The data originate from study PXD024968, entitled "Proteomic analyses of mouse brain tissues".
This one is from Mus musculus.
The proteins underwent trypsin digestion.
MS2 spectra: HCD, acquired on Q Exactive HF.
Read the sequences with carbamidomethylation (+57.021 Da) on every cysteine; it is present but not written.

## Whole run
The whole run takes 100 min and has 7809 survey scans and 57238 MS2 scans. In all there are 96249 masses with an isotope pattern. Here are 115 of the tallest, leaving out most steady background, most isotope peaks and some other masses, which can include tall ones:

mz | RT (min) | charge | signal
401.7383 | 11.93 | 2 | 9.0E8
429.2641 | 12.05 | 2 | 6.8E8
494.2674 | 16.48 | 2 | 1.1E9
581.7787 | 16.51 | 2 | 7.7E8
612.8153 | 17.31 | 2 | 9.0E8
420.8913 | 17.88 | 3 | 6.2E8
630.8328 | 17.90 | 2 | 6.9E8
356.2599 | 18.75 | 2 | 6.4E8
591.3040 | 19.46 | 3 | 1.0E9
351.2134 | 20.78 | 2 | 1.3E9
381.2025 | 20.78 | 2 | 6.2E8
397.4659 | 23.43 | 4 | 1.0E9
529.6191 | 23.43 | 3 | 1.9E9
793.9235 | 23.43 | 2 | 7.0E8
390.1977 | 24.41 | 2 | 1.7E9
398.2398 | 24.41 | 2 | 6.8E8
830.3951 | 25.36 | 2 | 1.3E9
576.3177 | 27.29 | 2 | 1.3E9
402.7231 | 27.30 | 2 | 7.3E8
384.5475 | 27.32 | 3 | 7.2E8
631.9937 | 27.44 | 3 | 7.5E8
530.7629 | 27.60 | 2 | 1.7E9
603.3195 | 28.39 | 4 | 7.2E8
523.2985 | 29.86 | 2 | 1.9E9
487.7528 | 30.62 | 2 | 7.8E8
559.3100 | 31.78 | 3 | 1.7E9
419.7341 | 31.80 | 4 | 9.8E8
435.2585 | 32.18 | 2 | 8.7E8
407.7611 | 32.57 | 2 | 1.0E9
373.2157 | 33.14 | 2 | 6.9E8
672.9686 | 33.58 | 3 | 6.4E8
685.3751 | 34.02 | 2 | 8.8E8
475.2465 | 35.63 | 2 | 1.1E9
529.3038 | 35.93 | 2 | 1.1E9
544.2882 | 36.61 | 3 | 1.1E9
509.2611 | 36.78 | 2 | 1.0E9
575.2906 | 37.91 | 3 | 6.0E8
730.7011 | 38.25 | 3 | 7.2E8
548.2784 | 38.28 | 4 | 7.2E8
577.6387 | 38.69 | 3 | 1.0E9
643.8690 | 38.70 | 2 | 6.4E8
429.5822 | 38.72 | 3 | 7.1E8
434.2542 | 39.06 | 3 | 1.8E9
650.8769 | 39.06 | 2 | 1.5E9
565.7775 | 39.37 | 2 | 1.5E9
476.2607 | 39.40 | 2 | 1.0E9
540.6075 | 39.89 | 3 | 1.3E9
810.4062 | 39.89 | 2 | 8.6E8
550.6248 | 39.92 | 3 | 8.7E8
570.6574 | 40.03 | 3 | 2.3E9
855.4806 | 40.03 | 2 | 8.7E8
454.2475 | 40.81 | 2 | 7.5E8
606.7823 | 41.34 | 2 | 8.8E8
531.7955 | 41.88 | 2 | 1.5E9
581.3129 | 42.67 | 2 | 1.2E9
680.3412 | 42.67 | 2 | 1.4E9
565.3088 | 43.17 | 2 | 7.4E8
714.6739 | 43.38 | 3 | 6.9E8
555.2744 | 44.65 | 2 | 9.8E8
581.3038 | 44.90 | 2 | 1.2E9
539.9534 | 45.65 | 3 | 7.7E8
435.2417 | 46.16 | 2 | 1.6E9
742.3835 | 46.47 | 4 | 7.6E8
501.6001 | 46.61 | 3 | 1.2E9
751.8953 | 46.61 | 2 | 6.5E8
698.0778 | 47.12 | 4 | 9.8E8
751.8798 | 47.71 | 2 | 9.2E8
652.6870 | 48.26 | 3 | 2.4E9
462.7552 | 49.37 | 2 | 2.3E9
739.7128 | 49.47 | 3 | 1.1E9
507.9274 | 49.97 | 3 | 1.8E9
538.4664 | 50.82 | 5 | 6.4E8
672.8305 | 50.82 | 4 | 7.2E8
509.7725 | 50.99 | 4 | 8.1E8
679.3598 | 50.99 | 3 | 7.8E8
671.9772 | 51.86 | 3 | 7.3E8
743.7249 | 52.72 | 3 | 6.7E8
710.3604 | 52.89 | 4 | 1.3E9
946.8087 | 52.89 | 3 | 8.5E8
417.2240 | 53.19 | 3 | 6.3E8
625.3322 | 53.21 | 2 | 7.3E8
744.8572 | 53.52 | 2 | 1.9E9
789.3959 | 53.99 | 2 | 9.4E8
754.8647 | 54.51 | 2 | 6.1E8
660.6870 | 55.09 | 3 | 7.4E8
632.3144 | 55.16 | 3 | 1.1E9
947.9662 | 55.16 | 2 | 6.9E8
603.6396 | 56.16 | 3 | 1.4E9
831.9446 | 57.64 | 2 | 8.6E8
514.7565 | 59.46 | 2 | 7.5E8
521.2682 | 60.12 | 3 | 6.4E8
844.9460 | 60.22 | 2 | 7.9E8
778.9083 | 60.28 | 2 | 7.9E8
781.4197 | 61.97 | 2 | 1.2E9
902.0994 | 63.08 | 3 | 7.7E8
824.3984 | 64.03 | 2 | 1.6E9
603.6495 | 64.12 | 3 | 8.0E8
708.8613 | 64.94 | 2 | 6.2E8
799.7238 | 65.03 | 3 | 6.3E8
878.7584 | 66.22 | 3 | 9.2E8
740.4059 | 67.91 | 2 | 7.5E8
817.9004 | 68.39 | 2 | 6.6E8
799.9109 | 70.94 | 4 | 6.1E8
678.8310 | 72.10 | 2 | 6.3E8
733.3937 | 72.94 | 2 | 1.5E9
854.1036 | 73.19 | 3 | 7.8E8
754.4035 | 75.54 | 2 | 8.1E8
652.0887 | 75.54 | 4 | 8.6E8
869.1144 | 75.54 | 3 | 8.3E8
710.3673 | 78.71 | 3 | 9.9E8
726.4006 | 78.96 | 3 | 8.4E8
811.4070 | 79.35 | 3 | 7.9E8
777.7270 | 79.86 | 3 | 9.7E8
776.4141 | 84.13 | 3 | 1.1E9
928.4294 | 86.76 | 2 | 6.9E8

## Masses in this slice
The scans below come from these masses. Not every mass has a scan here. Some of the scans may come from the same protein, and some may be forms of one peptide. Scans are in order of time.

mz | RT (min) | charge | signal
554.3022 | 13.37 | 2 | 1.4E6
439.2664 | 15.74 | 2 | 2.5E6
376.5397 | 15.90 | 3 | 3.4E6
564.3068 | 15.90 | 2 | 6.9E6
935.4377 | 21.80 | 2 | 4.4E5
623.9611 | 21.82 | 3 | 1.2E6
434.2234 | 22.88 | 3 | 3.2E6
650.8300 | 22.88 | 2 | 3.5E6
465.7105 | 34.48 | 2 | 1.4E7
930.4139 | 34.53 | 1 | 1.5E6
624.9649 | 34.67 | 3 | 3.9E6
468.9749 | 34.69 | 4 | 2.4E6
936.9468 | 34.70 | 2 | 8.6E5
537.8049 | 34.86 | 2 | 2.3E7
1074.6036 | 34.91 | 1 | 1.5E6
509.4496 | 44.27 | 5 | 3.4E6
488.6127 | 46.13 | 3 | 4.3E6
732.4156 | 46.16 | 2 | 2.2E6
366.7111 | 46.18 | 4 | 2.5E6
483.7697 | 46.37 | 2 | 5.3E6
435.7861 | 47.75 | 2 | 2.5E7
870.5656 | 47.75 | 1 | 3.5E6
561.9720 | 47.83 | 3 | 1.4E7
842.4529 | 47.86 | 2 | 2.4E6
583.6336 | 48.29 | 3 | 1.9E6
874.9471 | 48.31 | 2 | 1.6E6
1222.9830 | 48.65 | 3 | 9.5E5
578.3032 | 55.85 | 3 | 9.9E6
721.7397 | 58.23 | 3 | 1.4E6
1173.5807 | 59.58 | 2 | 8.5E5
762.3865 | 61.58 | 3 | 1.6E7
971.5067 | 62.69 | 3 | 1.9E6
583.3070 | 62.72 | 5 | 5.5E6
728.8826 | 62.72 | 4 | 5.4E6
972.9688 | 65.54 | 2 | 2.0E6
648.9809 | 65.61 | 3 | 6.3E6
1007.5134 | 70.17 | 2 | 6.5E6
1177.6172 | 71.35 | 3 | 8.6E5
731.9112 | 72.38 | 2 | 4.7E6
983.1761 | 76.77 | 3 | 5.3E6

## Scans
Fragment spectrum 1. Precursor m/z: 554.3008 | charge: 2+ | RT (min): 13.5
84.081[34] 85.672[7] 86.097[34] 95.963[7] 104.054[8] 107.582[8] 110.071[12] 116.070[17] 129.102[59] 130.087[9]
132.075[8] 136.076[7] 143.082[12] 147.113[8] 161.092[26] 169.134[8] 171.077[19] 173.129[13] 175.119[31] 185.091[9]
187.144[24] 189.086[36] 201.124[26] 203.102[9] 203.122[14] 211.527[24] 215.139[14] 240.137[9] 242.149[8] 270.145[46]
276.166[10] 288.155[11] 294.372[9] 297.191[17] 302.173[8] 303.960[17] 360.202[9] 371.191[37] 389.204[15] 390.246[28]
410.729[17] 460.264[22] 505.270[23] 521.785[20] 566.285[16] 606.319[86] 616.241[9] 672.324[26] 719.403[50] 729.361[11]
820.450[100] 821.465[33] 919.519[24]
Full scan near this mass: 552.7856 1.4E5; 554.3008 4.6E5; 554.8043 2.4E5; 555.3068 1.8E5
Fragment ions: y1 +R (175.119) | y3 +SK (390.246) | y4 +D (505.270) | y5 +T (606.319) | y6 +I (719.403) | y6(2+) (360.202) | y7 +T (820.450) | y7(2+) (410.729) | y8 +V (919.519) | y8(2+) (460.264) | b2 +ST (189.086) | b3 +V (288.155) | b4 +T (389.204) | b2-H2O (171.077) | b3-H2O (270.145) | b4-H2O (371.191) | a2 (161.092) | internal TV-CO (173.129) | internal TI-CO (187.144) | internal TV (201.124) | internal TI (215.139) | immonium K-NH3 (84.081) | immonium L/I (86.097)
Leading candidate: STVTITDSKR (probable, 90%)

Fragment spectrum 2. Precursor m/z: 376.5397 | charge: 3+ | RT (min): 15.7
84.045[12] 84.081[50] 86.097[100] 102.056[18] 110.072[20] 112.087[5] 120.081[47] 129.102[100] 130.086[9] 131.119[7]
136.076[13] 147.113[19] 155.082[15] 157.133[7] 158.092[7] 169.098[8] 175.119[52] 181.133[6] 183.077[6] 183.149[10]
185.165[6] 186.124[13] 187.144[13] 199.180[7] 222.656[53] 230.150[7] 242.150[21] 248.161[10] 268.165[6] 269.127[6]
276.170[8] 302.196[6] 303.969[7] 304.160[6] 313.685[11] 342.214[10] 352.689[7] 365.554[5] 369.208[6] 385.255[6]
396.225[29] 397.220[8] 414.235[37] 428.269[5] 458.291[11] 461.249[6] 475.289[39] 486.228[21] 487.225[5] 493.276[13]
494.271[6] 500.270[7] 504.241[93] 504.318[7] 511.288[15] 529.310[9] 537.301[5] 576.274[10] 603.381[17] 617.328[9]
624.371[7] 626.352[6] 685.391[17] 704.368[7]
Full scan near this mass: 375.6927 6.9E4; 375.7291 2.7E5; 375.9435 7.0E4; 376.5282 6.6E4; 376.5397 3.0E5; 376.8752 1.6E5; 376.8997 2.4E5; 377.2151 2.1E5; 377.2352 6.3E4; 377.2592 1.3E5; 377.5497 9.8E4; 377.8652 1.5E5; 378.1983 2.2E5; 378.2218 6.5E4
Fragment ions: y1 +R (175.119) | y2 +E (304.160) | y4 +EA (504.241) | y5 +I (617.328) | b2 +KT (230.150) | b4 +PS (414.235) | b5 +P (511.288) | b6 +I (624.371) | y1-NH3 (158.092) | y4-H2O (486.228) | b4-H2O (396.225) | b5-H2O (493.276) | immonium E-H2O (84.045) | immonium K-NH3 (84.081) | immonium L/I (86.097) | immonium E (102.056) | immonium R-NH3 (112.087)
Leading candidate: KTPSPIEAER (confident, 99%)

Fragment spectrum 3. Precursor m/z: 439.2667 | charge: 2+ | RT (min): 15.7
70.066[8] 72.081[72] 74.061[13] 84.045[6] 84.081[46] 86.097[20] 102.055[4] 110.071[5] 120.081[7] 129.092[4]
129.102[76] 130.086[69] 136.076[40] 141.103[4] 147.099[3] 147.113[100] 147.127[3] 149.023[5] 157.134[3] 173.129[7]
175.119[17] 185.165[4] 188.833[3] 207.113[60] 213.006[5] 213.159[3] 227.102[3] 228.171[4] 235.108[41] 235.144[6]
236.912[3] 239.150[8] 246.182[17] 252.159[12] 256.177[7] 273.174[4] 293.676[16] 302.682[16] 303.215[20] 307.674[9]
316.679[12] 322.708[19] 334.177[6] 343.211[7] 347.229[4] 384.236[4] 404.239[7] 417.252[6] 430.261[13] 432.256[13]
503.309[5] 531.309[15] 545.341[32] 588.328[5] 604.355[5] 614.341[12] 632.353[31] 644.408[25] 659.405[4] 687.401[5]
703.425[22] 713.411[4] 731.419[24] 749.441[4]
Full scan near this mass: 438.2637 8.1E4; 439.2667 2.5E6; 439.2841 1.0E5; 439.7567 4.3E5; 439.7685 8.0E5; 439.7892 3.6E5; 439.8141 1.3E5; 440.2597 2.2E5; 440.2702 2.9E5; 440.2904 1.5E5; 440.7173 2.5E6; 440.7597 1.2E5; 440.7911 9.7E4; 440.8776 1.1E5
Fragment ions: y1 +K (147.113) | y2 +V (246.182) | y3 +T (347.229) | b2 +VR (256.177) | b3 +Q (384.236) | b4 +F (531.309) | b5 +T (632.353) | b5(2+) (316.679) | b6 +V (731.419) | y1-H2O (129.102) | y1-NH3 (130.086) | y2-H2O (228.171) | b2-NH3 (239.150) | b5-H2O (614.341) | b5-H2O(2+) (307.674) | b6-H2O (713.411) | a4 (503.309) | a5 (604.355) | a6 (703.425) | precursor-H2O(2+) (430.261) | immonium V (72.081) | immonium T (74.061) | immonium Q-NH3 (84.045) | immonium K-NH3 (84.081) | immonium F (120.081)
Leading candidate: VRQFTVK (confident, 98%)
Further peaks fit a co-eluting peptide: AYVLEKR [z=2] - y1 (175.119) | b2 (235.108) | y2 (303.215) | b3 (334.177) | y3 (432.256) | y4 (545.341) | y5 (644.408)

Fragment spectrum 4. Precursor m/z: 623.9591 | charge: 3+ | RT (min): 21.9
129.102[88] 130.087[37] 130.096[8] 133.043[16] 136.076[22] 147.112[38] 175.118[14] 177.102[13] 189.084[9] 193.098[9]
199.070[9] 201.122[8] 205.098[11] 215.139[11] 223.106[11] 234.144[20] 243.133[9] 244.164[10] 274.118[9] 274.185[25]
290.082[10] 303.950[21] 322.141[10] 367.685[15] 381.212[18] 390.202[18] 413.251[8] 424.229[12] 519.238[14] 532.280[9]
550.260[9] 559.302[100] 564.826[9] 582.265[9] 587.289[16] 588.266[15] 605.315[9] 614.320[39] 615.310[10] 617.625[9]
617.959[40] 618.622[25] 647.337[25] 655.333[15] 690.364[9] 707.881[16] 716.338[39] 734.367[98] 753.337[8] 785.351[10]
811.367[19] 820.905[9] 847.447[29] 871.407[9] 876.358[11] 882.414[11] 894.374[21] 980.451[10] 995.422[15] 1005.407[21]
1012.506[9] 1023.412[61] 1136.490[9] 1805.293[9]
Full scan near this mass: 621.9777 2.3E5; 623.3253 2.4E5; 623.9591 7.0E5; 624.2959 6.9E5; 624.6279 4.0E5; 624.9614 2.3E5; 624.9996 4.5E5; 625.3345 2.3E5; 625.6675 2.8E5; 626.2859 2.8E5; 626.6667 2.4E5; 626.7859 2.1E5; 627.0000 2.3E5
Fragment ions: y1 +K (147.112) | y3 +NE (390.202) | y4 +E (519.238) | y5 +K (647.337) | y6 +S (734.367) | y6(2+) (367.685) | y7 +I (847.447) | y7(2+) (424.229) | b7 (894.374) | b8 +E (1023.412) | b9 +I (1136.490) | y1-H2O (129.102) | y1-NH3 (130.087) | b5-H2O (587.289) | b5-NH3 (588.266) | b6-H2O (716.338) | b7-H2O (876.358) | b8-H2O (1005.407) | a8 (995.422) | precursor-H2O(3+) (617.959) | internal IS (201.122) | internal EI-CO (215.139) | internal EI (243.133) | internal EC (290.082) | immonium C(cam) (133.043)
Leading candidate: ETARFECEISKENEK (confident, 99%)

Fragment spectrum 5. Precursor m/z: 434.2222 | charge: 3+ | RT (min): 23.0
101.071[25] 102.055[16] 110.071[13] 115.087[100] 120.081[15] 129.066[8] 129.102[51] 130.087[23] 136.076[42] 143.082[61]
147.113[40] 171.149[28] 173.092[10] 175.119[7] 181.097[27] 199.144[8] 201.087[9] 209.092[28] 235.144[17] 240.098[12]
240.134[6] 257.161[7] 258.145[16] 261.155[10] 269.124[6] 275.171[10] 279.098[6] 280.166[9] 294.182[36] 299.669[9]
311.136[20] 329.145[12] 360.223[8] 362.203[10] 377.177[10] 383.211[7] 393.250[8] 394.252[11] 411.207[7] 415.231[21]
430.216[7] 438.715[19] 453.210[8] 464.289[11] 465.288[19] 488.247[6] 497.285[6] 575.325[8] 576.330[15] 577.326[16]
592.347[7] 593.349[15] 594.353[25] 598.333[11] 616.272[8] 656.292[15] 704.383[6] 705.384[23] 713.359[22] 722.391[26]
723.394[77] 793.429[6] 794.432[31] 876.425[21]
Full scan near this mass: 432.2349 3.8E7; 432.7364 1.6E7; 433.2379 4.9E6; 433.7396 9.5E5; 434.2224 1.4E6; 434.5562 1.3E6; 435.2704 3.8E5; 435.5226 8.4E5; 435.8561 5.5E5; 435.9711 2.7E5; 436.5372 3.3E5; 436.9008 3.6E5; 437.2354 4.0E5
Fragment ions: y1 +K (147.113) | y2 +N (261.155) | y3 +V (360.223) | y4 +H (497.285) | y5 +T (598.333) | y5(2+) (299.669) | y6 +D (713.359) | y7 +Y (876.425) | y7(2+) (438.715) | y8(2+) +V (488.247) | y1-H2O (129.102) | y1-NH3 (130.087) | b2-H2O (209.092) | a1 (102.055) | internal DTHV (453.210) | immonium H (110.071) | immonium Y (136.076)
Leading candidate: EPVVYDTHVNK (confident, 99%)

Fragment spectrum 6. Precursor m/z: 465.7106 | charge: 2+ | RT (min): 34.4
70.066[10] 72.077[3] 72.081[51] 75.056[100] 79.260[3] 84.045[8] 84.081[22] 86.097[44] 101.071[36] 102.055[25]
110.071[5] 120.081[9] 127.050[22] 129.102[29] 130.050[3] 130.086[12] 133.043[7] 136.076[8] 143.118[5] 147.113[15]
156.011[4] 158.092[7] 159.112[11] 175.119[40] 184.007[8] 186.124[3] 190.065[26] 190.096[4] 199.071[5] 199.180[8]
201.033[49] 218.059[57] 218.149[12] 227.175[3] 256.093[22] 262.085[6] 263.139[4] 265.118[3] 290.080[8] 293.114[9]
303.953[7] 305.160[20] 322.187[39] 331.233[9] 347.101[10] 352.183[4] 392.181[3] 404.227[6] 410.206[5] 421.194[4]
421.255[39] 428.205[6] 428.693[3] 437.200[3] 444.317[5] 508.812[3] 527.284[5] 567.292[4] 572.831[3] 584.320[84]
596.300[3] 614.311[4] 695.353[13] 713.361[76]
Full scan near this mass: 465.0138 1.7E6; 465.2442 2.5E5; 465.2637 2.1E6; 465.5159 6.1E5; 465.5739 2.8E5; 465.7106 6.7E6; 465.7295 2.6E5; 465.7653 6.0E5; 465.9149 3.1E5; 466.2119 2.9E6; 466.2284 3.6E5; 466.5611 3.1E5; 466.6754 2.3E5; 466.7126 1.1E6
Fragment ions: y1 +R (175.119) | y2 +F (322.187) | y3 +V (421.255) | y4 +Y (584.320) | y5 +E (713.361) | y6(2+) +C (437.200) | b2 +GC (218.059) | b3 +E (347.101) | y1-NH3 (158.092) | y2-NH3 (305.160) | y3-NH3 (404.227) | y4-NH3 (567.292) | y5-H2O (695.353) | a2 (190.065) | internal CE-CO (262.085) | internal YV (263.139) | internal EY-CO (265.118) | internal CE (290.080) | internal EY (293.114) | internal EYV (392.181) | internal YVF (410.206) | immonium V (72.081) | immonium E-H2O (84.045) | immonium E (102.055) | immonium F (120.081) | immonium C(cam) (133.043) | immonium Y (136.076)
Leading candidate: GCEYVFR (confident, 99%)

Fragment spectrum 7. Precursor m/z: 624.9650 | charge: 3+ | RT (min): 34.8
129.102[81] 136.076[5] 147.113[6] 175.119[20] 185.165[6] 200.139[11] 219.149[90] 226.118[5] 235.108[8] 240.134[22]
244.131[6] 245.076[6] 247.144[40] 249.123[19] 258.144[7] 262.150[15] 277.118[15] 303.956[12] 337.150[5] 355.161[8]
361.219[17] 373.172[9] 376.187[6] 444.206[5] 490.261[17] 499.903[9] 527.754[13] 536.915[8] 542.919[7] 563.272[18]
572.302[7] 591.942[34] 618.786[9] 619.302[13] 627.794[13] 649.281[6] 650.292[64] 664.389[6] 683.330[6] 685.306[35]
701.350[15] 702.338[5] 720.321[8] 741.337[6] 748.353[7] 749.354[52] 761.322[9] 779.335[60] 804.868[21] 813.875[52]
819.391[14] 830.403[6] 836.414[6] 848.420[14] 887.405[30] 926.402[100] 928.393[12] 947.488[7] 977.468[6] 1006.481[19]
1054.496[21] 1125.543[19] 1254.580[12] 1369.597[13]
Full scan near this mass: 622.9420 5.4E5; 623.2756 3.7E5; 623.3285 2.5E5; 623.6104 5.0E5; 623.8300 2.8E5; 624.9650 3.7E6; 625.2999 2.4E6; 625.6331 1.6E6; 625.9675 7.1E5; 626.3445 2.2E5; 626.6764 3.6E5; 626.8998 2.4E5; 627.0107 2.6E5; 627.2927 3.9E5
Fragment ions: y1 +R (175.119) | y2 +S (262.150) | y3 +V (361.219) | y4 +E (490.261) | y5 +C (650.292) | y6 +E (779.335) | y7 +F (926.402) | y8 +K (1054.496) | y8(2+) (527.754) | y9 +A (1125.543) | y9(2+) (563.272) | y10 +E (1254.580) | y10(2+) (627.794) | y11 +D (1369.597) | y11(2+) (685.306) | y12(2+) +K (749.354) | y12(3+) (499.903) | y13(2+) +E (813.875) | y13(3+) (542.919) | y14(2+) +F (887.405) | y14(3+) (591.942) | b2 +VF (247.144) | b3 +E (376.187) | b6 +KDE (748.353) | b7 +A (819.391) | b8 +K (947.488) | y6-H2O (761.322) | y10-H2O(2+) (618.786) | y13-H2O(2+) (804.868) | b4-NH3(2+) (244.131) | a2 (219.149) | internal AK (200.139) | internal EK-H2O (240.134) | internal DE (245.076) | internal FE-CO (249.123) | internal EK (258.144) | internal FE (277.118) | internal EKD-H2O (355.161) | internal EKD (373.172) | internal KDEA (444.206)
Leading candidate: VFEKDEAKFECEVSR (confident, 99%)

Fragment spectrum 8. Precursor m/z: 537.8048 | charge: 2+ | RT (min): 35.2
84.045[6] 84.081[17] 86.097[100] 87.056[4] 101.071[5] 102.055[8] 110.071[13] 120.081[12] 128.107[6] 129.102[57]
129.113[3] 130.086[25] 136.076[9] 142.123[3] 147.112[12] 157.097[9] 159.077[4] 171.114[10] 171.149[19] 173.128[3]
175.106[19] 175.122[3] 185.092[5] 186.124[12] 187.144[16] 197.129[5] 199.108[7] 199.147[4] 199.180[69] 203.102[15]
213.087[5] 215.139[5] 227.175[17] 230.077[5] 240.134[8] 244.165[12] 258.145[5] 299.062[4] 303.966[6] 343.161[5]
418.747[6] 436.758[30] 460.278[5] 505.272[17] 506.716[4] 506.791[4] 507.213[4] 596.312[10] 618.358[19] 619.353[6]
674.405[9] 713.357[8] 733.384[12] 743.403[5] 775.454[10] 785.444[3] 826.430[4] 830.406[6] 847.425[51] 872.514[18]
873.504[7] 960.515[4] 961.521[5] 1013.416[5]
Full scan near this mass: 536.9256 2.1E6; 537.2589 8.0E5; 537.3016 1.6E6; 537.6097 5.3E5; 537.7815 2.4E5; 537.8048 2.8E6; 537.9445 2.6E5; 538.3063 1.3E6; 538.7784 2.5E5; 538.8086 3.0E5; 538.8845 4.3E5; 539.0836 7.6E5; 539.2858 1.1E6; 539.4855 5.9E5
Fragment ions: y1 +K (147.112) | y4 +ALE (460.278) | y6 +TL (674.405) | y7 +T (775.454) | y8 +P (872.514) | y8(2+) (436.758) | b2 +TT (203.102) | y1-H2O (129.102) | y1-NH3 (130.086) | y2-H2O (258.145) | b2-H2O (185.092) | a2 (175.106) | immonium E-H2O (84.045) | immonium K-NH3 (84.081) | immonium L/I (86.097) | immonium E (102.055)
Leading candidate: TTPTTLALEK (confident, 99%)
Further peaks fit a co-eluting peptide: LINDLTTQR [z=2] - b2 (227.175) | y4 (505.272) | y5 (618.358) | y6 (733.384) | y7 (847.425) | y8 (960.515)

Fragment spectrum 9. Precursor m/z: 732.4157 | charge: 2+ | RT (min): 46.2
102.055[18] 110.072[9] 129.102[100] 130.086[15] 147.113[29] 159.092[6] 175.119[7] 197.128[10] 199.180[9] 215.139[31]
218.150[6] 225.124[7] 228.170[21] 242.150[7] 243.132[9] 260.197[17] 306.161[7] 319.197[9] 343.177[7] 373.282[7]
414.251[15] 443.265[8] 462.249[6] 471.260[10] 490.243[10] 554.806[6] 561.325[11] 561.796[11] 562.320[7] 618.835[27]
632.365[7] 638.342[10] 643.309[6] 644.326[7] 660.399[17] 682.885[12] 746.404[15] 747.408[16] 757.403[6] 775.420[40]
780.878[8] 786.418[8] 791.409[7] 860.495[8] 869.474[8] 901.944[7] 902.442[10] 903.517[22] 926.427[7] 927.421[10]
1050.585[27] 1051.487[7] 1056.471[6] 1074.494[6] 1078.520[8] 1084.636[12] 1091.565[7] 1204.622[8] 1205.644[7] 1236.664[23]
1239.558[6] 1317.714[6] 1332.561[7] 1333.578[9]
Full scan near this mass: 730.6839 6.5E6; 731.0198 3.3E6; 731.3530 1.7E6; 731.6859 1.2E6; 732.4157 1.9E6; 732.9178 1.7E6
Fragment ions: y1 +K (147.113) | y2 +L (260.197) | y3 +I (373.282) | y6 +GTE (660.399) | y7 +N[Deamidated] (775.420) | y8 +K (903.517) | y9 +F (1050.585) | y10 +W (1236.664) | y10(2+) (618.835) | y11(2+) +K (682.885) | b2 +VK (228.170) | b3 +W (414.251) | b4 +F (561.325) | b9 (1091.565) | b10 +I (1204.622) | b11 +L (1317.714) | y1-H2O (129.102) | y1-NH3 (130.086) | y7-H2O (757.403) | internal EI-CO (215.139) | internal EI-H2O (225.124) | internal EI (243.132) | internal KWF (462.249) | immonium E (102.055) | immonium W (159.092)
Leading candidate: VKWFKN[Deamidated]GTEILK (confident, 99%)

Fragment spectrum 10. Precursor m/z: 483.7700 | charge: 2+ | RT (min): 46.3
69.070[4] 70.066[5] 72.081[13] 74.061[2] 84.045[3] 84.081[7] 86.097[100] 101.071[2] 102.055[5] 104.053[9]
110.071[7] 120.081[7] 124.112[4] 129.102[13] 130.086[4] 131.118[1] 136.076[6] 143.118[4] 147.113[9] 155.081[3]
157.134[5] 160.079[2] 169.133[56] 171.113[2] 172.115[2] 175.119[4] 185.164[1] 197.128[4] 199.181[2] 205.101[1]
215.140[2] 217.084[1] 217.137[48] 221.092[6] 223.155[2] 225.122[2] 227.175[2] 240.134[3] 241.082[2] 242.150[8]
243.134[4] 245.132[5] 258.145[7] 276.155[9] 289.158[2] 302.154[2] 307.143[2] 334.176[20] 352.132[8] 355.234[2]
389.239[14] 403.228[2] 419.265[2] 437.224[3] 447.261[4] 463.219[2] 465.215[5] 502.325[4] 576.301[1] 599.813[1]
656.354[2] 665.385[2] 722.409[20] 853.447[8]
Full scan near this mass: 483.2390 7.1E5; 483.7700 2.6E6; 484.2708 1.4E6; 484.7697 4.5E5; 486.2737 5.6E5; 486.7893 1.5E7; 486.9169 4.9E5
Fragment ions: y1 +K (147.113) | y2 +E (276.155) | y3 +I (389.239) | y4 +I (502.325) | y5 +Y (665.385) | y6 +G (722.409) | y7 +M (853.447) | b2 +IM (245.132) | b3 +G (302.154) | b4 +Y (465.215) | y1-H2O (129.102) | y1-NH3 (130.086) | y2-H2O (258.145) | a2 (217.137) | a4 (437.224) | internal II-CO (199.181) | internal IE-CO (215.140) | internal GY (221.092) | internal IE-H2O (225.122) | internal II (227.175) | internal IE (243.134) | internal GYI (334.176) | internal MGY (352.132) | internal GYII (447.261) | immonium E-H2O (84.045) | immonium K-NH3 (84.081) | immonium L/I (86.097) | immonium E (102.055) | immonium M (104.053) | immonium Y (136.076)
Leading candidate: IMGYIIEK (confident, 99%)

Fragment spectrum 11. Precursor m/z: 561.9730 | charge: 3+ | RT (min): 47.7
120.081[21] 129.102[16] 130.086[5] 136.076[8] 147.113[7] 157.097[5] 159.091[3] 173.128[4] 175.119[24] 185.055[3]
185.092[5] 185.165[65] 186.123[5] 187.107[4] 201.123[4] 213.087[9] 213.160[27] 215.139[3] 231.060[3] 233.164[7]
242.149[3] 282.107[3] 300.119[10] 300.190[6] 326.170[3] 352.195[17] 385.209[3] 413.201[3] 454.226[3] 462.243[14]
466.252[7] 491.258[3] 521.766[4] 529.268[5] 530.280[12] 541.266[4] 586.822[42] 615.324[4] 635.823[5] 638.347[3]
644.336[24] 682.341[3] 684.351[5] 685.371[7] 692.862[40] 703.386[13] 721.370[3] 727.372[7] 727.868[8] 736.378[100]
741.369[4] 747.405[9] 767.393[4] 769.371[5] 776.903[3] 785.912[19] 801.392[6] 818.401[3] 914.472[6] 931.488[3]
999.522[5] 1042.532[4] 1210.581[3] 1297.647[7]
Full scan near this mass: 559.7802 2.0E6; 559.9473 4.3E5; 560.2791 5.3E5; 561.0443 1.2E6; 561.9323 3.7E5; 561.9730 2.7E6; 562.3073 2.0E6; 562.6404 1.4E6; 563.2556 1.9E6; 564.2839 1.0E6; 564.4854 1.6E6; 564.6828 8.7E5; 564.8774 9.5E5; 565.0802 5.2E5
Fragment ions: y1 +R (175.119) | y6 (703.386) | y6(2+) (352.195) | y8 +LD (931.488) | y8(2+) (466.252) | y9(2+) +Q (530.280) | y10(2+) +L (586.822) | y11(2+) +D (644.336) | y12(2+) +P (692.862) | y12(3+) (462.243) | y13(2+) +S (736.378) | y13(3+) (491.258) | y14(2+) +V (785.912) | b2 +IV (213.160) | b3 +S (300.190) | y5-NH3 (615.324) | y6-H2O (685.371) | y8-NH3 (914.472) | y9-NH3 (1042.532) | y9-NH3(2+) (521.766) | y11-NH3(2+) (635.823) | y12-NH3(2+) (684.351) | y13-H2O(2+) (727.372) | y13-NH3(2+) (727.868) | y14-H2O(2+) (776.903) | a2 (185.165) | internal SP-CO (157.097) | internal SP (185.092) | internal VS (187.107) | internal PD (213.087) | internal LQ (242.149) | internal SPD-H2O (282.107) | internal SPD (300.119) | internal PDL (326.170) | internal SPDL (413.201) | internal PDLQ (454.226) | internal PDLQLD (682.341)
Leading candidate: IVSPDLQLDASVRDR (confident, 99%)

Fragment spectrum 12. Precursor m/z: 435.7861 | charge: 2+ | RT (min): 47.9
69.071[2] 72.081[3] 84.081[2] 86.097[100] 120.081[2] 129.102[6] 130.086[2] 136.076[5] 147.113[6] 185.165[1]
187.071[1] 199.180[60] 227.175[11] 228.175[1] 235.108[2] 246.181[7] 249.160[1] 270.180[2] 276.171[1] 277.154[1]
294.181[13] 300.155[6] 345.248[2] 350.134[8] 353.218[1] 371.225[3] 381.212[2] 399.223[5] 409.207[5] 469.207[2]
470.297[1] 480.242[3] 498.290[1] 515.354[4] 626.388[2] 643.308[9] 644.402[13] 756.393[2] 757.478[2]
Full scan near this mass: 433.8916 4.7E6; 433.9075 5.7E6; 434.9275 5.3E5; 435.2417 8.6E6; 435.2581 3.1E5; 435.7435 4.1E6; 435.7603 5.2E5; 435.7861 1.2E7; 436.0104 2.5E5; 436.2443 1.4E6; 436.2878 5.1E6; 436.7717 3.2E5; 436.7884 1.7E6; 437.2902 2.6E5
Fragment ions: y1 +K (147.113) | y2 +V (246.181) | y3 +V (345.248) | y5 +GL (515.354) | y6 +E (644.402) | y7 +I (757.478) | b2 +LI (227.175) | y1-H2O (129.102) | y1-NH3 (130.086) | y6-H2O (626.388) | a2 (199.180) | internal EG (187.071) | internal GLV (270.180) | internal IEG (300.155) | internal EGLV (399.223) | immonium V (72.081) | immonium K-NH3 (84.081) | immonium L/I (86.097)
Leading candidate: LIEGLVVK (confident, 99%)
Further peaks fit a co-eluting peptide: ILYADFK [z=2] - y2 (294.181) | y3 (409.207) | y4 (480.242) | y5 (643.308) | y6 (756.393)

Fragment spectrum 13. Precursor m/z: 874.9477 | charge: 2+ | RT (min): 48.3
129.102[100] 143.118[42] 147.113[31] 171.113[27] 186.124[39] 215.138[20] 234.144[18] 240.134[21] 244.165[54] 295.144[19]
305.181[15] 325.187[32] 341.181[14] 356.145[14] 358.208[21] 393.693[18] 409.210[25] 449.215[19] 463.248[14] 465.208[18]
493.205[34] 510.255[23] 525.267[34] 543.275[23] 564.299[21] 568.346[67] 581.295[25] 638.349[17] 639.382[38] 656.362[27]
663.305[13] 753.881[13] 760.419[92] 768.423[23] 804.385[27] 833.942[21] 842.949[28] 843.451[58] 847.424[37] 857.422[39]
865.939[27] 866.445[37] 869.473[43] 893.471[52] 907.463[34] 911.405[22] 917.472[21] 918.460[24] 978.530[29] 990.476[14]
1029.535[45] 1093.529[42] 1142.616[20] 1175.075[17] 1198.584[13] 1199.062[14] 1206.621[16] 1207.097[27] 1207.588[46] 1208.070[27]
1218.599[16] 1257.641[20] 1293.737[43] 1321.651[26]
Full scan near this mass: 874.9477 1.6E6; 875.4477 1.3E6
Fragment ions: y1 +K (147.113) | y3 +SA (305.181) | y5 +SA (463.248) | y6 +T (564.299) | y8 +PV (760.419) | y9 +M[Oxidation] (907.463) | y10 +W (1093.529) | y11 +I (1206.621) | y12 +D (1321.651) | y14(2+) +GK (753.881) | b5 (543.275) | b6 +I (656.362) | y1-H2O (129.102) | y4-H2O (358.208) | y9-CH4SO (843.451) | y10-CH4SO (1029.535) | y11-CH4SO (1142.616) | y12-CH4SO (1257.641) | b5-H2O (525.267) | b6-H2O (638.349) | a2 (215.138) | precursor-CH4SO(2+) (842.949) | precursor-H2O(2+) (865.939) | precursor-NH3(2+) (866.445)
Leading candidate: ELGKDIWM[Oxidation]PVTSASAK (confident, 99%)

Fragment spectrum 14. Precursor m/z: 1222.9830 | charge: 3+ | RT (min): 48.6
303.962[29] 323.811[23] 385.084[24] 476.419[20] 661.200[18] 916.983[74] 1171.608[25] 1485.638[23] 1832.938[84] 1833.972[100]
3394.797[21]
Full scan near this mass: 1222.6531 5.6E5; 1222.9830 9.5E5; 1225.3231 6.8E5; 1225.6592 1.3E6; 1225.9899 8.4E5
Fragment ions: y16(2+) (916.983) | b18 (1832.938)
Leading candidate: FGCGPPVEIGPILAVDPLGPPTSPERLTYTERTK selected as M+2 (possible, 60%); or other (possible, 40%)

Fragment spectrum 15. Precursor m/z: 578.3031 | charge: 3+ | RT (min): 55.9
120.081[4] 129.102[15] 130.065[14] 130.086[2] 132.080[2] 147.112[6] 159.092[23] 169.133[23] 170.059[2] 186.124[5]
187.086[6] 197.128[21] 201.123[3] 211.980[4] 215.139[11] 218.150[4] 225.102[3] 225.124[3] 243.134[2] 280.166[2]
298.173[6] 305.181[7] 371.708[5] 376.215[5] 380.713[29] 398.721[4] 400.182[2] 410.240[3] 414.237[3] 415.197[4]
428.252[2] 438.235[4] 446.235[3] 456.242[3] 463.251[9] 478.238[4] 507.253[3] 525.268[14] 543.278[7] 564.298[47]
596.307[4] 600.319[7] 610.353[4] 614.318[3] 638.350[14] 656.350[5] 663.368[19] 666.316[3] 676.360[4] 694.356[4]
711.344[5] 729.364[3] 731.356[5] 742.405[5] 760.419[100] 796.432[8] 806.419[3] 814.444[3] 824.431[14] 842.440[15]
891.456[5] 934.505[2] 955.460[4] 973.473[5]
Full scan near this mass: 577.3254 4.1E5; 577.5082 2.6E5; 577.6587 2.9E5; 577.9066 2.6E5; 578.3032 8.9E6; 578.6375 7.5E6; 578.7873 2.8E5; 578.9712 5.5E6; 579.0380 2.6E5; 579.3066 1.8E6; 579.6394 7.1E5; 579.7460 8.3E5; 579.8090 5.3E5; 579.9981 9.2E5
Compared with scan 13, the neutral mass is about 15.99 Da lighter. Shared peaks include scan 13's b5, y1, y3, y5, y6 and y8. Shifted by that mass: scan 13's y9 to 891.456.
Fragment ions: y1 +K (147.112) | y2 +A (218.150) | y3 +S (305.181) | y4 +A (376.215) | y5 +S (463.251) | y6 +T (564.298) | y7 +V (663.368) | y8 +P (760.419) | y8(2+) (380.713) | y9 +M (891.456) | y9(2+) (446.235) | b2 +EL (243.134) | b4 +GK (428.252) | b5 +D (543.278) | b7 +IW (842.440) | b8 +M (973.473) | y1-H2O (129.102) | y1-NH3 (130.086) | y2-NH3 (201.123) | y8-H2O (742.405) | y8-H2O(2+) (371.708) | b2-H2O (225.124) | b4-H2O (410.240) | b5-H2O (525.268) | b6-H2O (638.350) | b7-H2O (824.431) | b8-H2O (955.460) | b8-H2O(2+) (478.238) | a2 (215.139) | a7 (814.444) | internal PV-CO (169.133) | internal GK (186.124) | internal PV (197.128) | internal PVT-H2O (280.166) | internal PVT (298.173) | internal LGKD (414.237) | internal DIW (415.197) | internal PVTSA (456.242) | immonium W (159.092)
Leading candidate: ELGKDIWMPVTSASAK (confident, 99%)

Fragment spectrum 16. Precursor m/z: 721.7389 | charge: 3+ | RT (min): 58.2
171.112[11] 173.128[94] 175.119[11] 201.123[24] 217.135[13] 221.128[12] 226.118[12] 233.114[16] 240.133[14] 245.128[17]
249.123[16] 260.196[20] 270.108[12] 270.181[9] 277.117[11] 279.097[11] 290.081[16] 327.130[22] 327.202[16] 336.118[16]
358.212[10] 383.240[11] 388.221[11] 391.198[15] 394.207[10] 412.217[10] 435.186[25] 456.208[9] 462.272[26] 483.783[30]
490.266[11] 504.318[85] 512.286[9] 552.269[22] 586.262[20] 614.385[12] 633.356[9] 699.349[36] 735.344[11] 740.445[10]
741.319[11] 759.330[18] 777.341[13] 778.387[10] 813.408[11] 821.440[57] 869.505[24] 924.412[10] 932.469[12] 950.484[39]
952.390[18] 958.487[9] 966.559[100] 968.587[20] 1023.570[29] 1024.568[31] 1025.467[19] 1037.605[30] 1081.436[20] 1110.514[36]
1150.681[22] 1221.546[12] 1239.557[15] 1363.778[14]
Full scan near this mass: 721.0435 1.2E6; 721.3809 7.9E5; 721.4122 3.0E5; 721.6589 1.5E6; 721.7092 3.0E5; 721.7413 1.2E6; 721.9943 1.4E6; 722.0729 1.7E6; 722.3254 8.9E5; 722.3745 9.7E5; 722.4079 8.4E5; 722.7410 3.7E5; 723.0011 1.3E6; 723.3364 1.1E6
Fragment ions: y2 +LK (260.196) | y5 +PKE (614.385) | y8 +PSA (869.505) | y9 +P (966.559) | y9(2+) (483.783) | y10 +A (1037.605) | y11 +I (1150.681) | b2 +SI (201.123) | b5-H2O (456.208) | a2 (173.128) | internal INV (327.202)
Leading candidate: SISGEINVNVIAPPSAPKELK (probable, 90%)
Further peaks fit a co-eluting peptide: EKDTMATFECETSEPFIK [z=3] - y4 (504.318) | y5 (633.356) | b7 (777.341) | y7 (821.440) | b8 (924.412) | y8 (950.484) | y9 (1110.514) | y10 (1239.557)

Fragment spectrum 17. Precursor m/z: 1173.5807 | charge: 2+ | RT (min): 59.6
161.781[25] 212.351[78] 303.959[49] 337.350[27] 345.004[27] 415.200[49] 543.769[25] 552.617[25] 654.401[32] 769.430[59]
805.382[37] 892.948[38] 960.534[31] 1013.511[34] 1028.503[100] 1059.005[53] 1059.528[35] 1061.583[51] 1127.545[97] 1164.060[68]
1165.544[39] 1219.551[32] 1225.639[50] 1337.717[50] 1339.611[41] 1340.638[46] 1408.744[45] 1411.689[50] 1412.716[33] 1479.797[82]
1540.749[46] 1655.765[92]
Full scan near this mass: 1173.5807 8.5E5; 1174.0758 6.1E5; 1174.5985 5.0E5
Fragment ions: y5 (654.401) | y6 +D (769.430) | y8 +ED (1013.511) | y10 +VL (1225.639) | y12 +AD (1411.689) | y13 +E (1540.749) | y14 +D (1655.765) | y17(2+) +WFK (1059.005) | b3 +IDW (415.200) | b6 +FKD (805.382) | b10 (1219.551) | precursor-H2O(2+) (1164.060)
Leading candidate: IDWFKDEADVLEDDRTHIK selected as M+1 (confident, 99%)

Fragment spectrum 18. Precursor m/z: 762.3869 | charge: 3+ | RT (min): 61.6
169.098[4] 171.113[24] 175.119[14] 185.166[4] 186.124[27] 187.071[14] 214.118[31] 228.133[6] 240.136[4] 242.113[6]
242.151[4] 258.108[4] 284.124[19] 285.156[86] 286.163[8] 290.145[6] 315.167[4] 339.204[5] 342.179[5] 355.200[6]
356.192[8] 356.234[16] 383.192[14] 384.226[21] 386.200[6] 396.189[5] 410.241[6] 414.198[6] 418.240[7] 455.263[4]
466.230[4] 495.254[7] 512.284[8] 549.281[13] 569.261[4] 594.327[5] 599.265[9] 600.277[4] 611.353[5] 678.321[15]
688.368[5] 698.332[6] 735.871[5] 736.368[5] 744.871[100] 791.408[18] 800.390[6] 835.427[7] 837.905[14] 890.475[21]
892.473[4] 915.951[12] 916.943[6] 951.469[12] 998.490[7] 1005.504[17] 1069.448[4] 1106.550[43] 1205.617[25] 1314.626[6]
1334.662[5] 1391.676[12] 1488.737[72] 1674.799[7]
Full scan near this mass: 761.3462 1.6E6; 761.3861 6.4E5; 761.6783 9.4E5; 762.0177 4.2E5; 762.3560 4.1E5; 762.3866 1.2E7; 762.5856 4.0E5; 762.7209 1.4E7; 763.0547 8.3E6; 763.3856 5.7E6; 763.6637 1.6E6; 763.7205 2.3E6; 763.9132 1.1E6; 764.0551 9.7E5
Fragment ions: y1 +R (175.119) | y2 +D (290.145) | y3 +K (418.240) | y4 +M (549.281) | y5 +E (678.321) | y6 +I (791.408) | y7 +V (890.475) | y8 +D (1005.504) | y9 +T (1106.550) | y10 +V (1205.617) | y11 +E (1334.662) | y12 +G (1391.676) | y13 +P (1488.737) | y13(2+) (744.871) | y15 +GE (1674.799) | y15(2+) (837.905) | y17(2+) +GV (915.951) | y18(2+) +A (951.469) | b2 +AV (171.113) | b3 +N (285.156) | b4 +V (384.226) | b5 +A (455.263) | b6 +G (512.284) | b7 +V (611.353) | y13-H2O(2+) (735.871) | y14-H2O(2+) (800.390) | b6-NH3 (495.254) | b7-NH3 (594.327) | internal VN-CO (186.124) | internal GE (187.071) | internal VN (214.118) | internal VAG (228.133) | internal GEP (284.124) | internal NVAG (342.179) | internal VGEP (383.192) | internal PGEVTD (599.265) | y13-H2O(2+)+i (736.368)
Leading candidate: AVNVAGVGEPGEVTDVIEMKDR (confident, 99%)

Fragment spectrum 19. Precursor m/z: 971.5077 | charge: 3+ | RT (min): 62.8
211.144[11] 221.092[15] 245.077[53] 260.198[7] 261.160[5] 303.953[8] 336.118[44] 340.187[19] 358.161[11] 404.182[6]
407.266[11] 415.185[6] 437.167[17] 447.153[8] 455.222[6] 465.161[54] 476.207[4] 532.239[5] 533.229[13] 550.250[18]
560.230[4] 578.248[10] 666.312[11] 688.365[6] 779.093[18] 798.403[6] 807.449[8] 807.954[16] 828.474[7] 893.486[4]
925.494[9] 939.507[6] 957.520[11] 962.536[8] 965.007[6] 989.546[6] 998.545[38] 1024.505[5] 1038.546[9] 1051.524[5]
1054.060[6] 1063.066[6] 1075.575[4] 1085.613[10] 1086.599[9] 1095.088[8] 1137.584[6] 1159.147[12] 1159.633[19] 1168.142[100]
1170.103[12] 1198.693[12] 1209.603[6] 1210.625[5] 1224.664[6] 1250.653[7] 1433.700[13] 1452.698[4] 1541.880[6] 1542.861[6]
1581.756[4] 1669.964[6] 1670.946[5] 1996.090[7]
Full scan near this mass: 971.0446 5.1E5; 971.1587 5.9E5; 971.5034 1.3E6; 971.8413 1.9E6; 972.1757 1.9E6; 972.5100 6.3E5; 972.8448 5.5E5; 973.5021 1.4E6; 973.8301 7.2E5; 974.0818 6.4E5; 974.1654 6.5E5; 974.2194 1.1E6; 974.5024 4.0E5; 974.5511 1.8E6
Fragment ions: y2 +LK (260.198) | y3 +F (407.266) | y7 (828.474) | y8 +E (957.520) | y9 +K (1085.613) | y10 +L (1198.693) | y13 +TEI (1541.880) | y14 +K (1669.964) | y17 +PND (1996.090) | y17(2+) (998.545) | y18(2+) +E (1063.066) | y20(2+) +PL (1168.142) | y21(2+) +I (1224.664) | b2 +GY (221.092) | b3 +D (336.118) | b4 +E (465.161) | b5 +I (578.248) | y8-H2O (939.507) | y17-H2O(2+) (989.546) | y18-H2O(2+) (1054.060) | y20-H2O(2+) (1159.147) | y20-NH3(2+) (1159.633) | b4-H2O (447.153) | b5-H2O (560.230) | a4 (437.167) | a5 (550.250) | internal IP (211.144) | internal DE (245.077) | internal LF (261.160) | internal EIP (340.187) | internal DEI (358.161) | internal PNDK (455.222) | internal PLEPND (666.312)
Leading candidate: GYDEIPLEPNDKTEILKEGNHLFLK (confident, 99%)

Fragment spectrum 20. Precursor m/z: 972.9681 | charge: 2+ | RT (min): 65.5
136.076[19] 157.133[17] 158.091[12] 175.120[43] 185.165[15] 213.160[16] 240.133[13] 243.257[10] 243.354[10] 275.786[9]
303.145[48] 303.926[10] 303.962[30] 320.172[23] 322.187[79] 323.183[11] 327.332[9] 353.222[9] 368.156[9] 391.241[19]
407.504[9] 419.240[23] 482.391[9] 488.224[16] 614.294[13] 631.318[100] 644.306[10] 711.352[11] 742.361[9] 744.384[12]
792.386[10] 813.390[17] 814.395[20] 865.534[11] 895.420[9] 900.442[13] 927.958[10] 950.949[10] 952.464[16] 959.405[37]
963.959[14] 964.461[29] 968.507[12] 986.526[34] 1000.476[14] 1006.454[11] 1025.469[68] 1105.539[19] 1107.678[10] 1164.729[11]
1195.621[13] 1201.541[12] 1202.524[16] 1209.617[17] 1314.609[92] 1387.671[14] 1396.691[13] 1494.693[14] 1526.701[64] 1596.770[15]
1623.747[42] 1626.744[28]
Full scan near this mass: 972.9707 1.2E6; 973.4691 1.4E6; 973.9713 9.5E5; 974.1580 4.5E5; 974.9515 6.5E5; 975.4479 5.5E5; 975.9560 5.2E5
Fragment ions: y1 +R (175.120) | y2 +F (322.187) | y4 +YE (614.294) | y5 +Q (742.361) | y7 +GC (959.405) | y9 +LE (1201.541) | y10 +L (1314.609) | y12 +PD (1526.701) | y13(2+) +V (813.390) | b2 +YR (320.172) | b3 +V (419.240) | b5 +PD (631.318) | b8 +LLE (986.526) | b12 (1494.693) | b13 +E (1623.747) | y1-NH3 (158.091) | b2-NH3 (303.145) | b8-H2O (968.507) | a3 (391.241) | precursor-H2O(2+) (963.959) | precursor-NH3(2+) (964.461) | immonium Y (136.076)
Leading candidate: YRVPDLLEGCQYEFR (confident, 99%)

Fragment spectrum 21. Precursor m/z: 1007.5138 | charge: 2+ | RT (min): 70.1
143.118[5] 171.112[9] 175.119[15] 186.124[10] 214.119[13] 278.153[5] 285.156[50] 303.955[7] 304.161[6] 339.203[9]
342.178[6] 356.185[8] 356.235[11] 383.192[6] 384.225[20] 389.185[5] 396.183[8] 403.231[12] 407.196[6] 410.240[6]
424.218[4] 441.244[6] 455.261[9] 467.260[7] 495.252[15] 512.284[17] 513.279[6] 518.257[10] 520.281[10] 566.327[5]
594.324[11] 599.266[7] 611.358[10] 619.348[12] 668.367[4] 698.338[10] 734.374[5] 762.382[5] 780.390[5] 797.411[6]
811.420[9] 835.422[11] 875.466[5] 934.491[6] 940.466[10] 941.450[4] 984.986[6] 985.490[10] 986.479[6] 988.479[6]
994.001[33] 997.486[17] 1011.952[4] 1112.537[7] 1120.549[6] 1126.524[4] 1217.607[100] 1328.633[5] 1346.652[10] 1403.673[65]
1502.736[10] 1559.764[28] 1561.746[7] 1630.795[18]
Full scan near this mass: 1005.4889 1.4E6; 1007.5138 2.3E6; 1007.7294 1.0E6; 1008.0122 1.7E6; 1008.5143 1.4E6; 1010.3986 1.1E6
Relative to scan 18, this peptide measures about 271.13 Da lighter. Recurring here: scan 18's b2, b3, b4, b5, b6 and b7. Shifted by that mass: scan 18's y4 to 278.153 (y2 here), y5 to 407.196 (y3 here), y6 to 520.281 (y4 here), y7 to 619.348 (y5 here), y8 to 734.374 (y6 here).
Fragment ions: y2 +MK (278.153) | y3 +E (407.196) | y4 +I (520.281) | y5 +V (619.348) | y6 +D (734.374) | y7 +T (835.422) | y8 +V (934.491) | y10 +GE (1120.549) | y11 +P (1217.607) | y12 +E (1346.652) | y13 +G (1403.673) | y14 +V (1502.736) | y15 +G (1559.764) | y15(2+) (780.390) | y16 +A (1630.795) | b2 +AV (171.112) | b3 +N (285.156) | b4 +V (384.225) | b5 +A (455.261) | b6 +G (512.284) | b7 +V (611.358) | b8 +G (668.367) | b9 +E (797.411) | y3-H2O (389.185) | y12-H2O (1328.633) | b6-NH3 (495.252) | b7-NH3 (594.324) | a2 (143.118) | internal VN-CO (186.124) | internal VN (214.119) | internal NVAG (342.178) | internal VGEP (383.192) | internal PGEVTD (599.266)
Leading candidate: AVNVAGVGEPGEVTDVIEMK (confident, 99%)

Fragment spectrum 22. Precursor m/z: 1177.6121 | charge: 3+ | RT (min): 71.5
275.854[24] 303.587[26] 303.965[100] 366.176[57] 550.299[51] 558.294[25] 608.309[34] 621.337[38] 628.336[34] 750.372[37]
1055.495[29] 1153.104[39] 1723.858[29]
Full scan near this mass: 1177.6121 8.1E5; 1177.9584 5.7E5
Fragment ions: y5 (608.309) | y20(2+) (1153.104) | b3 +VHE (366.176) | b5 +LA (550.299) | b6 +A (621.337) | b7 +E (750.372)
Leading candidate: VHELAAEFISKPQNLEILEGEKAEFVCTISK selected as M+1 (possible, 60%); or other (possible, 40%)

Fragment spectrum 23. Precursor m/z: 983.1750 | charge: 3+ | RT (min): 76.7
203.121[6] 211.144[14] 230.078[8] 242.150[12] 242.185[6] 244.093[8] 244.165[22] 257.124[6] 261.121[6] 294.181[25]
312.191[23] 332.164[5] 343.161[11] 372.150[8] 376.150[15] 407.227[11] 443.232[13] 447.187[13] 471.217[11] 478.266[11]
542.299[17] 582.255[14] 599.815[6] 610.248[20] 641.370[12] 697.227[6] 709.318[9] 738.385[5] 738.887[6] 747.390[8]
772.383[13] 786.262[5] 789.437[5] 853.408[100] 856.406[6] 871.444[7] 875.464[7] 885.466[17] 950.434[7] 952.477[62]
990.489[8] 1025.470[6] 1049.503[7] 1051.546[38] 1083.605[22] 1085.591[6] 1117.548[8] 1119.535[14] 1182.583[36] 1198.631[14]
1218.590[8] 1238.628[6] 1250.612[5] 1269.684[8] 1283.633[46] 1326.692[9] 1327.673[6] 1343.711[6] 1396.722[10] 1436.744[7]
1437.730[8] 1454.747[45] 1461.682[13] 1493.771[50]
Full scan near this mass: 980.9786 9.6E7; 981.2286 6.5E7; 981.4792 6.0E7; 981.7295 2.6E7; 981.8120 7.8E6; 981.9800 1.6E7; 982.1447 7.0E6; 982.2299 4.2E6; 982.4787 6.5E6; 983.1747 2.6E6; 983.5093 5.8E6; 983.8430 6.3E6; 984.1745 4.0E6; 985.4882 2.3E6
Fragment ions: y2 +PK (244.165) | y3 +Y (407.227) | y4 +A (478.266) | y7 +PYD (853.408) | y8 +V (952.477) | y9 +V (1051.546) | y10 +M (1182.583) | y11 +T (1283.633) | y12 +L (1396.722) | y13 +P (1493.771) | y13(2+) (747.390) | b2 +IK (242.185) | b7 (772.383) | b8 +L (885.466) | b10 +VV (1083.605) | b11 +D (1198.631) | b11(2+) (599.815) | b13 +AG (1326.692) | b14 +Q (1454.747) | y13-H2O(2+) (738.385) | b14-H2O (1436.744) | b14-NH3 (1437.730) | internal PL (211.144) | internal DQ (244.093) | internal AGQ (257.124) | internal PY (261.121) | internal PLT-H2O (294.181) | internal PLT (312.191) | internal TMV (332.164) | internal VDAG (343.161) | internal DAGQ (372.150) | internal PYD (376.150) | internal PLTM (443.232) | internal PYDA (447.187) | internal PLTMV (542.299) | internal PYDAY (610.248) | internal PLTMVV (641.370) | y13-H2O(2+)+i (738.887)
Leading candidate: IKTADQDLVVDAGQPLTMVVPYDAYPK (confident, 99%)

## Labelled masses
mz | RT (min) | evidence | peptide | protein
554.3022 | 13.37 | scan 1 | STVTITDSKR | Ttn
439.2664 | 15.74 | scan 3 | VRQFTVK | Ttn
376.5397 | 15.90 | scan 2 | KTPSPIEAER | Ttn
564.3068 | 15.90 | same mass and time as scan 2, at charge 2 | KTPSPIEAER | Ttn
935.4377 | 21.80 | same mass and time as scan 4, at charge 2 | ETARFECEISKENEK | Ttn
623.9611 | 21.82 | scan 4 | ETARFECEISKENEK | Ttn
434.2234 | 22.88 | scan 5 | EPVVYDTHVNK | Ttn
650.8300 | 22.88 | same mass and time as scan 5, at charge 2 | EPVVYDTHVNK | Ttn
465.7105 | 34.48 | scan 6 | GCEYVFR | Ttn
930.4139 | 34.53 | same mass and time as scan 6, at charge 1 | GCEYVFR | Ttn
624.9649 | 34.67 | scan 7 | VFEKDEAKFECEVSR | Ttn
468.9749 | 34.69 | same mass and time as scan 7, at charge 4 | VFEKDEAKFECEVSR | Ttn
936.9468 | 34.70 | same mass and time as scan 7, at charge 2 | VFEKDEAKFECEVSR | Ttn
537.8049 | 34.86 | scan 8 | TTPTTLALEK | Ttn
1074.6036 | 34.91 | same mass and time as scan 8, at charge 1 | TTPTTLALEK | Ttn
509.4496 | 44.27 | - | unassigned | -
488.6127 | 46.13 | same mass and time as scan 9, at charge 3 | VKWFKN[Deamidated]GTEILK | Ttn
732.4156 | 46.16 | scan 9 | VKWFKN[Deamidated]GTEILK | Ttn
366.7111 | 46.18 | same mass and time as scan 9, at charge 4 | VKWFKN[Deamidated]GTEILK | Ttn
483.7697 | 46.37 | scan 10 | IMGYIIEK | Ttn
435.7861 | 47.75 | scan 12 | LIEGLVVK | Ttn
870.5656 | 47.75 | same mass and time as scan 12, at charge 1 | LIEGLVVK | Ttn
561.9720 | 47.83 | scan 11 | IVSPDLQLDASVRDR | Ttn
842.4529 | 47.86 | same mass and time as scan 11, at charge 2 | IVSPDLQLDASVRDR | Ttn
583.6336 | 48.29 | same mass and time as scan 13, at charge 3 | ELGKDIWM[Oxidation]PVTSASAK | Ttn
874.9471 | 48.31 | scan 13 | ELGKDIWM[Oxidation]PVTSASAK | Ttn
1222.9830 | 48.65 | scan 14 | FGCGPPVEIGPILAVDPLGPPTSPERLTYTERTK selected as M+2 (uncertain) | Ttn, if the peptide is right
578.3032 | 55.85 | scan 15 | ELGKDIWMPVTSASAK | Ttn
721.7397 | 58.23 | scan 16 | SISGEINVNVIAPPSAPKELK | Ttn
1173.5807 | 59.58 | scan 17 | IDWFKDEADVLEDDRTHIK selected as M+1 | Ttn
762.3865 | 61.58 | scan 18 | AVNVAGVGEPGEVTDVIEMKDR | Ttn
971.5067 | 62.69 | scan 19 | GYDEIPLEPNDKTEILKEGNHLFLK | Ttn
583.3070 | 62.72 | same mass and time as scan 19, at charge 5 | GYDEIPLEPNDKTEILKEGNHLFLK | Ttn
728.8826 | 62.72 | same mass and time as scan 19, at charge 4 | GYDEIPLEPNDKTEILKEGNHLFLK | Ttn
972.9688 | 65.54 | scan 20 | YRVPDLLEGCQYEFR | Ttn
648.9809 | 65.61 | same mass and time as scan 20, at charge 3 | YRVPDLLEGCQYEFR | Ttn
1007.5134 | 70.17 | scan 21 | AVNVAGVGEPGEVTDVIEMK | Ttn
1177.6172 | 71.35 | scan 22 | VHELAAEFISKPQNLEILEGEKAEFVCTISK selected as M+1 (uncertain) | Ttn, if the peptide is right
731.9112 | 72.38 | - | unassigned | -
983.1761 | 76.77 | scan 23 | IKTADQDLVVDAGQPLTMVVPYDAYPK | Ttn

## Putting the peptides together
- Scans 1, 2, 3, 4, 5, 6, 7, 8, 9, 10, 11, 12, 13, 15, 16, 17, 18, 19, 20, 21 and 23: 20 peptides of Titin (Ttn, A2ASS6). These scans cover residues 12868-12877, 13130-13154, 13640-13654, 14104-14115, 14178-14192, 14791-14817, 15264-15284, 15535-15544, 16400-16407, 16847-16853, 17951-17961, 18286-18322, 18639-18667, 18742-18757, 18860-18874, 19305-19312 and 19460-19466 of its 35213 residues. Scans 14 and 22 may belong here too.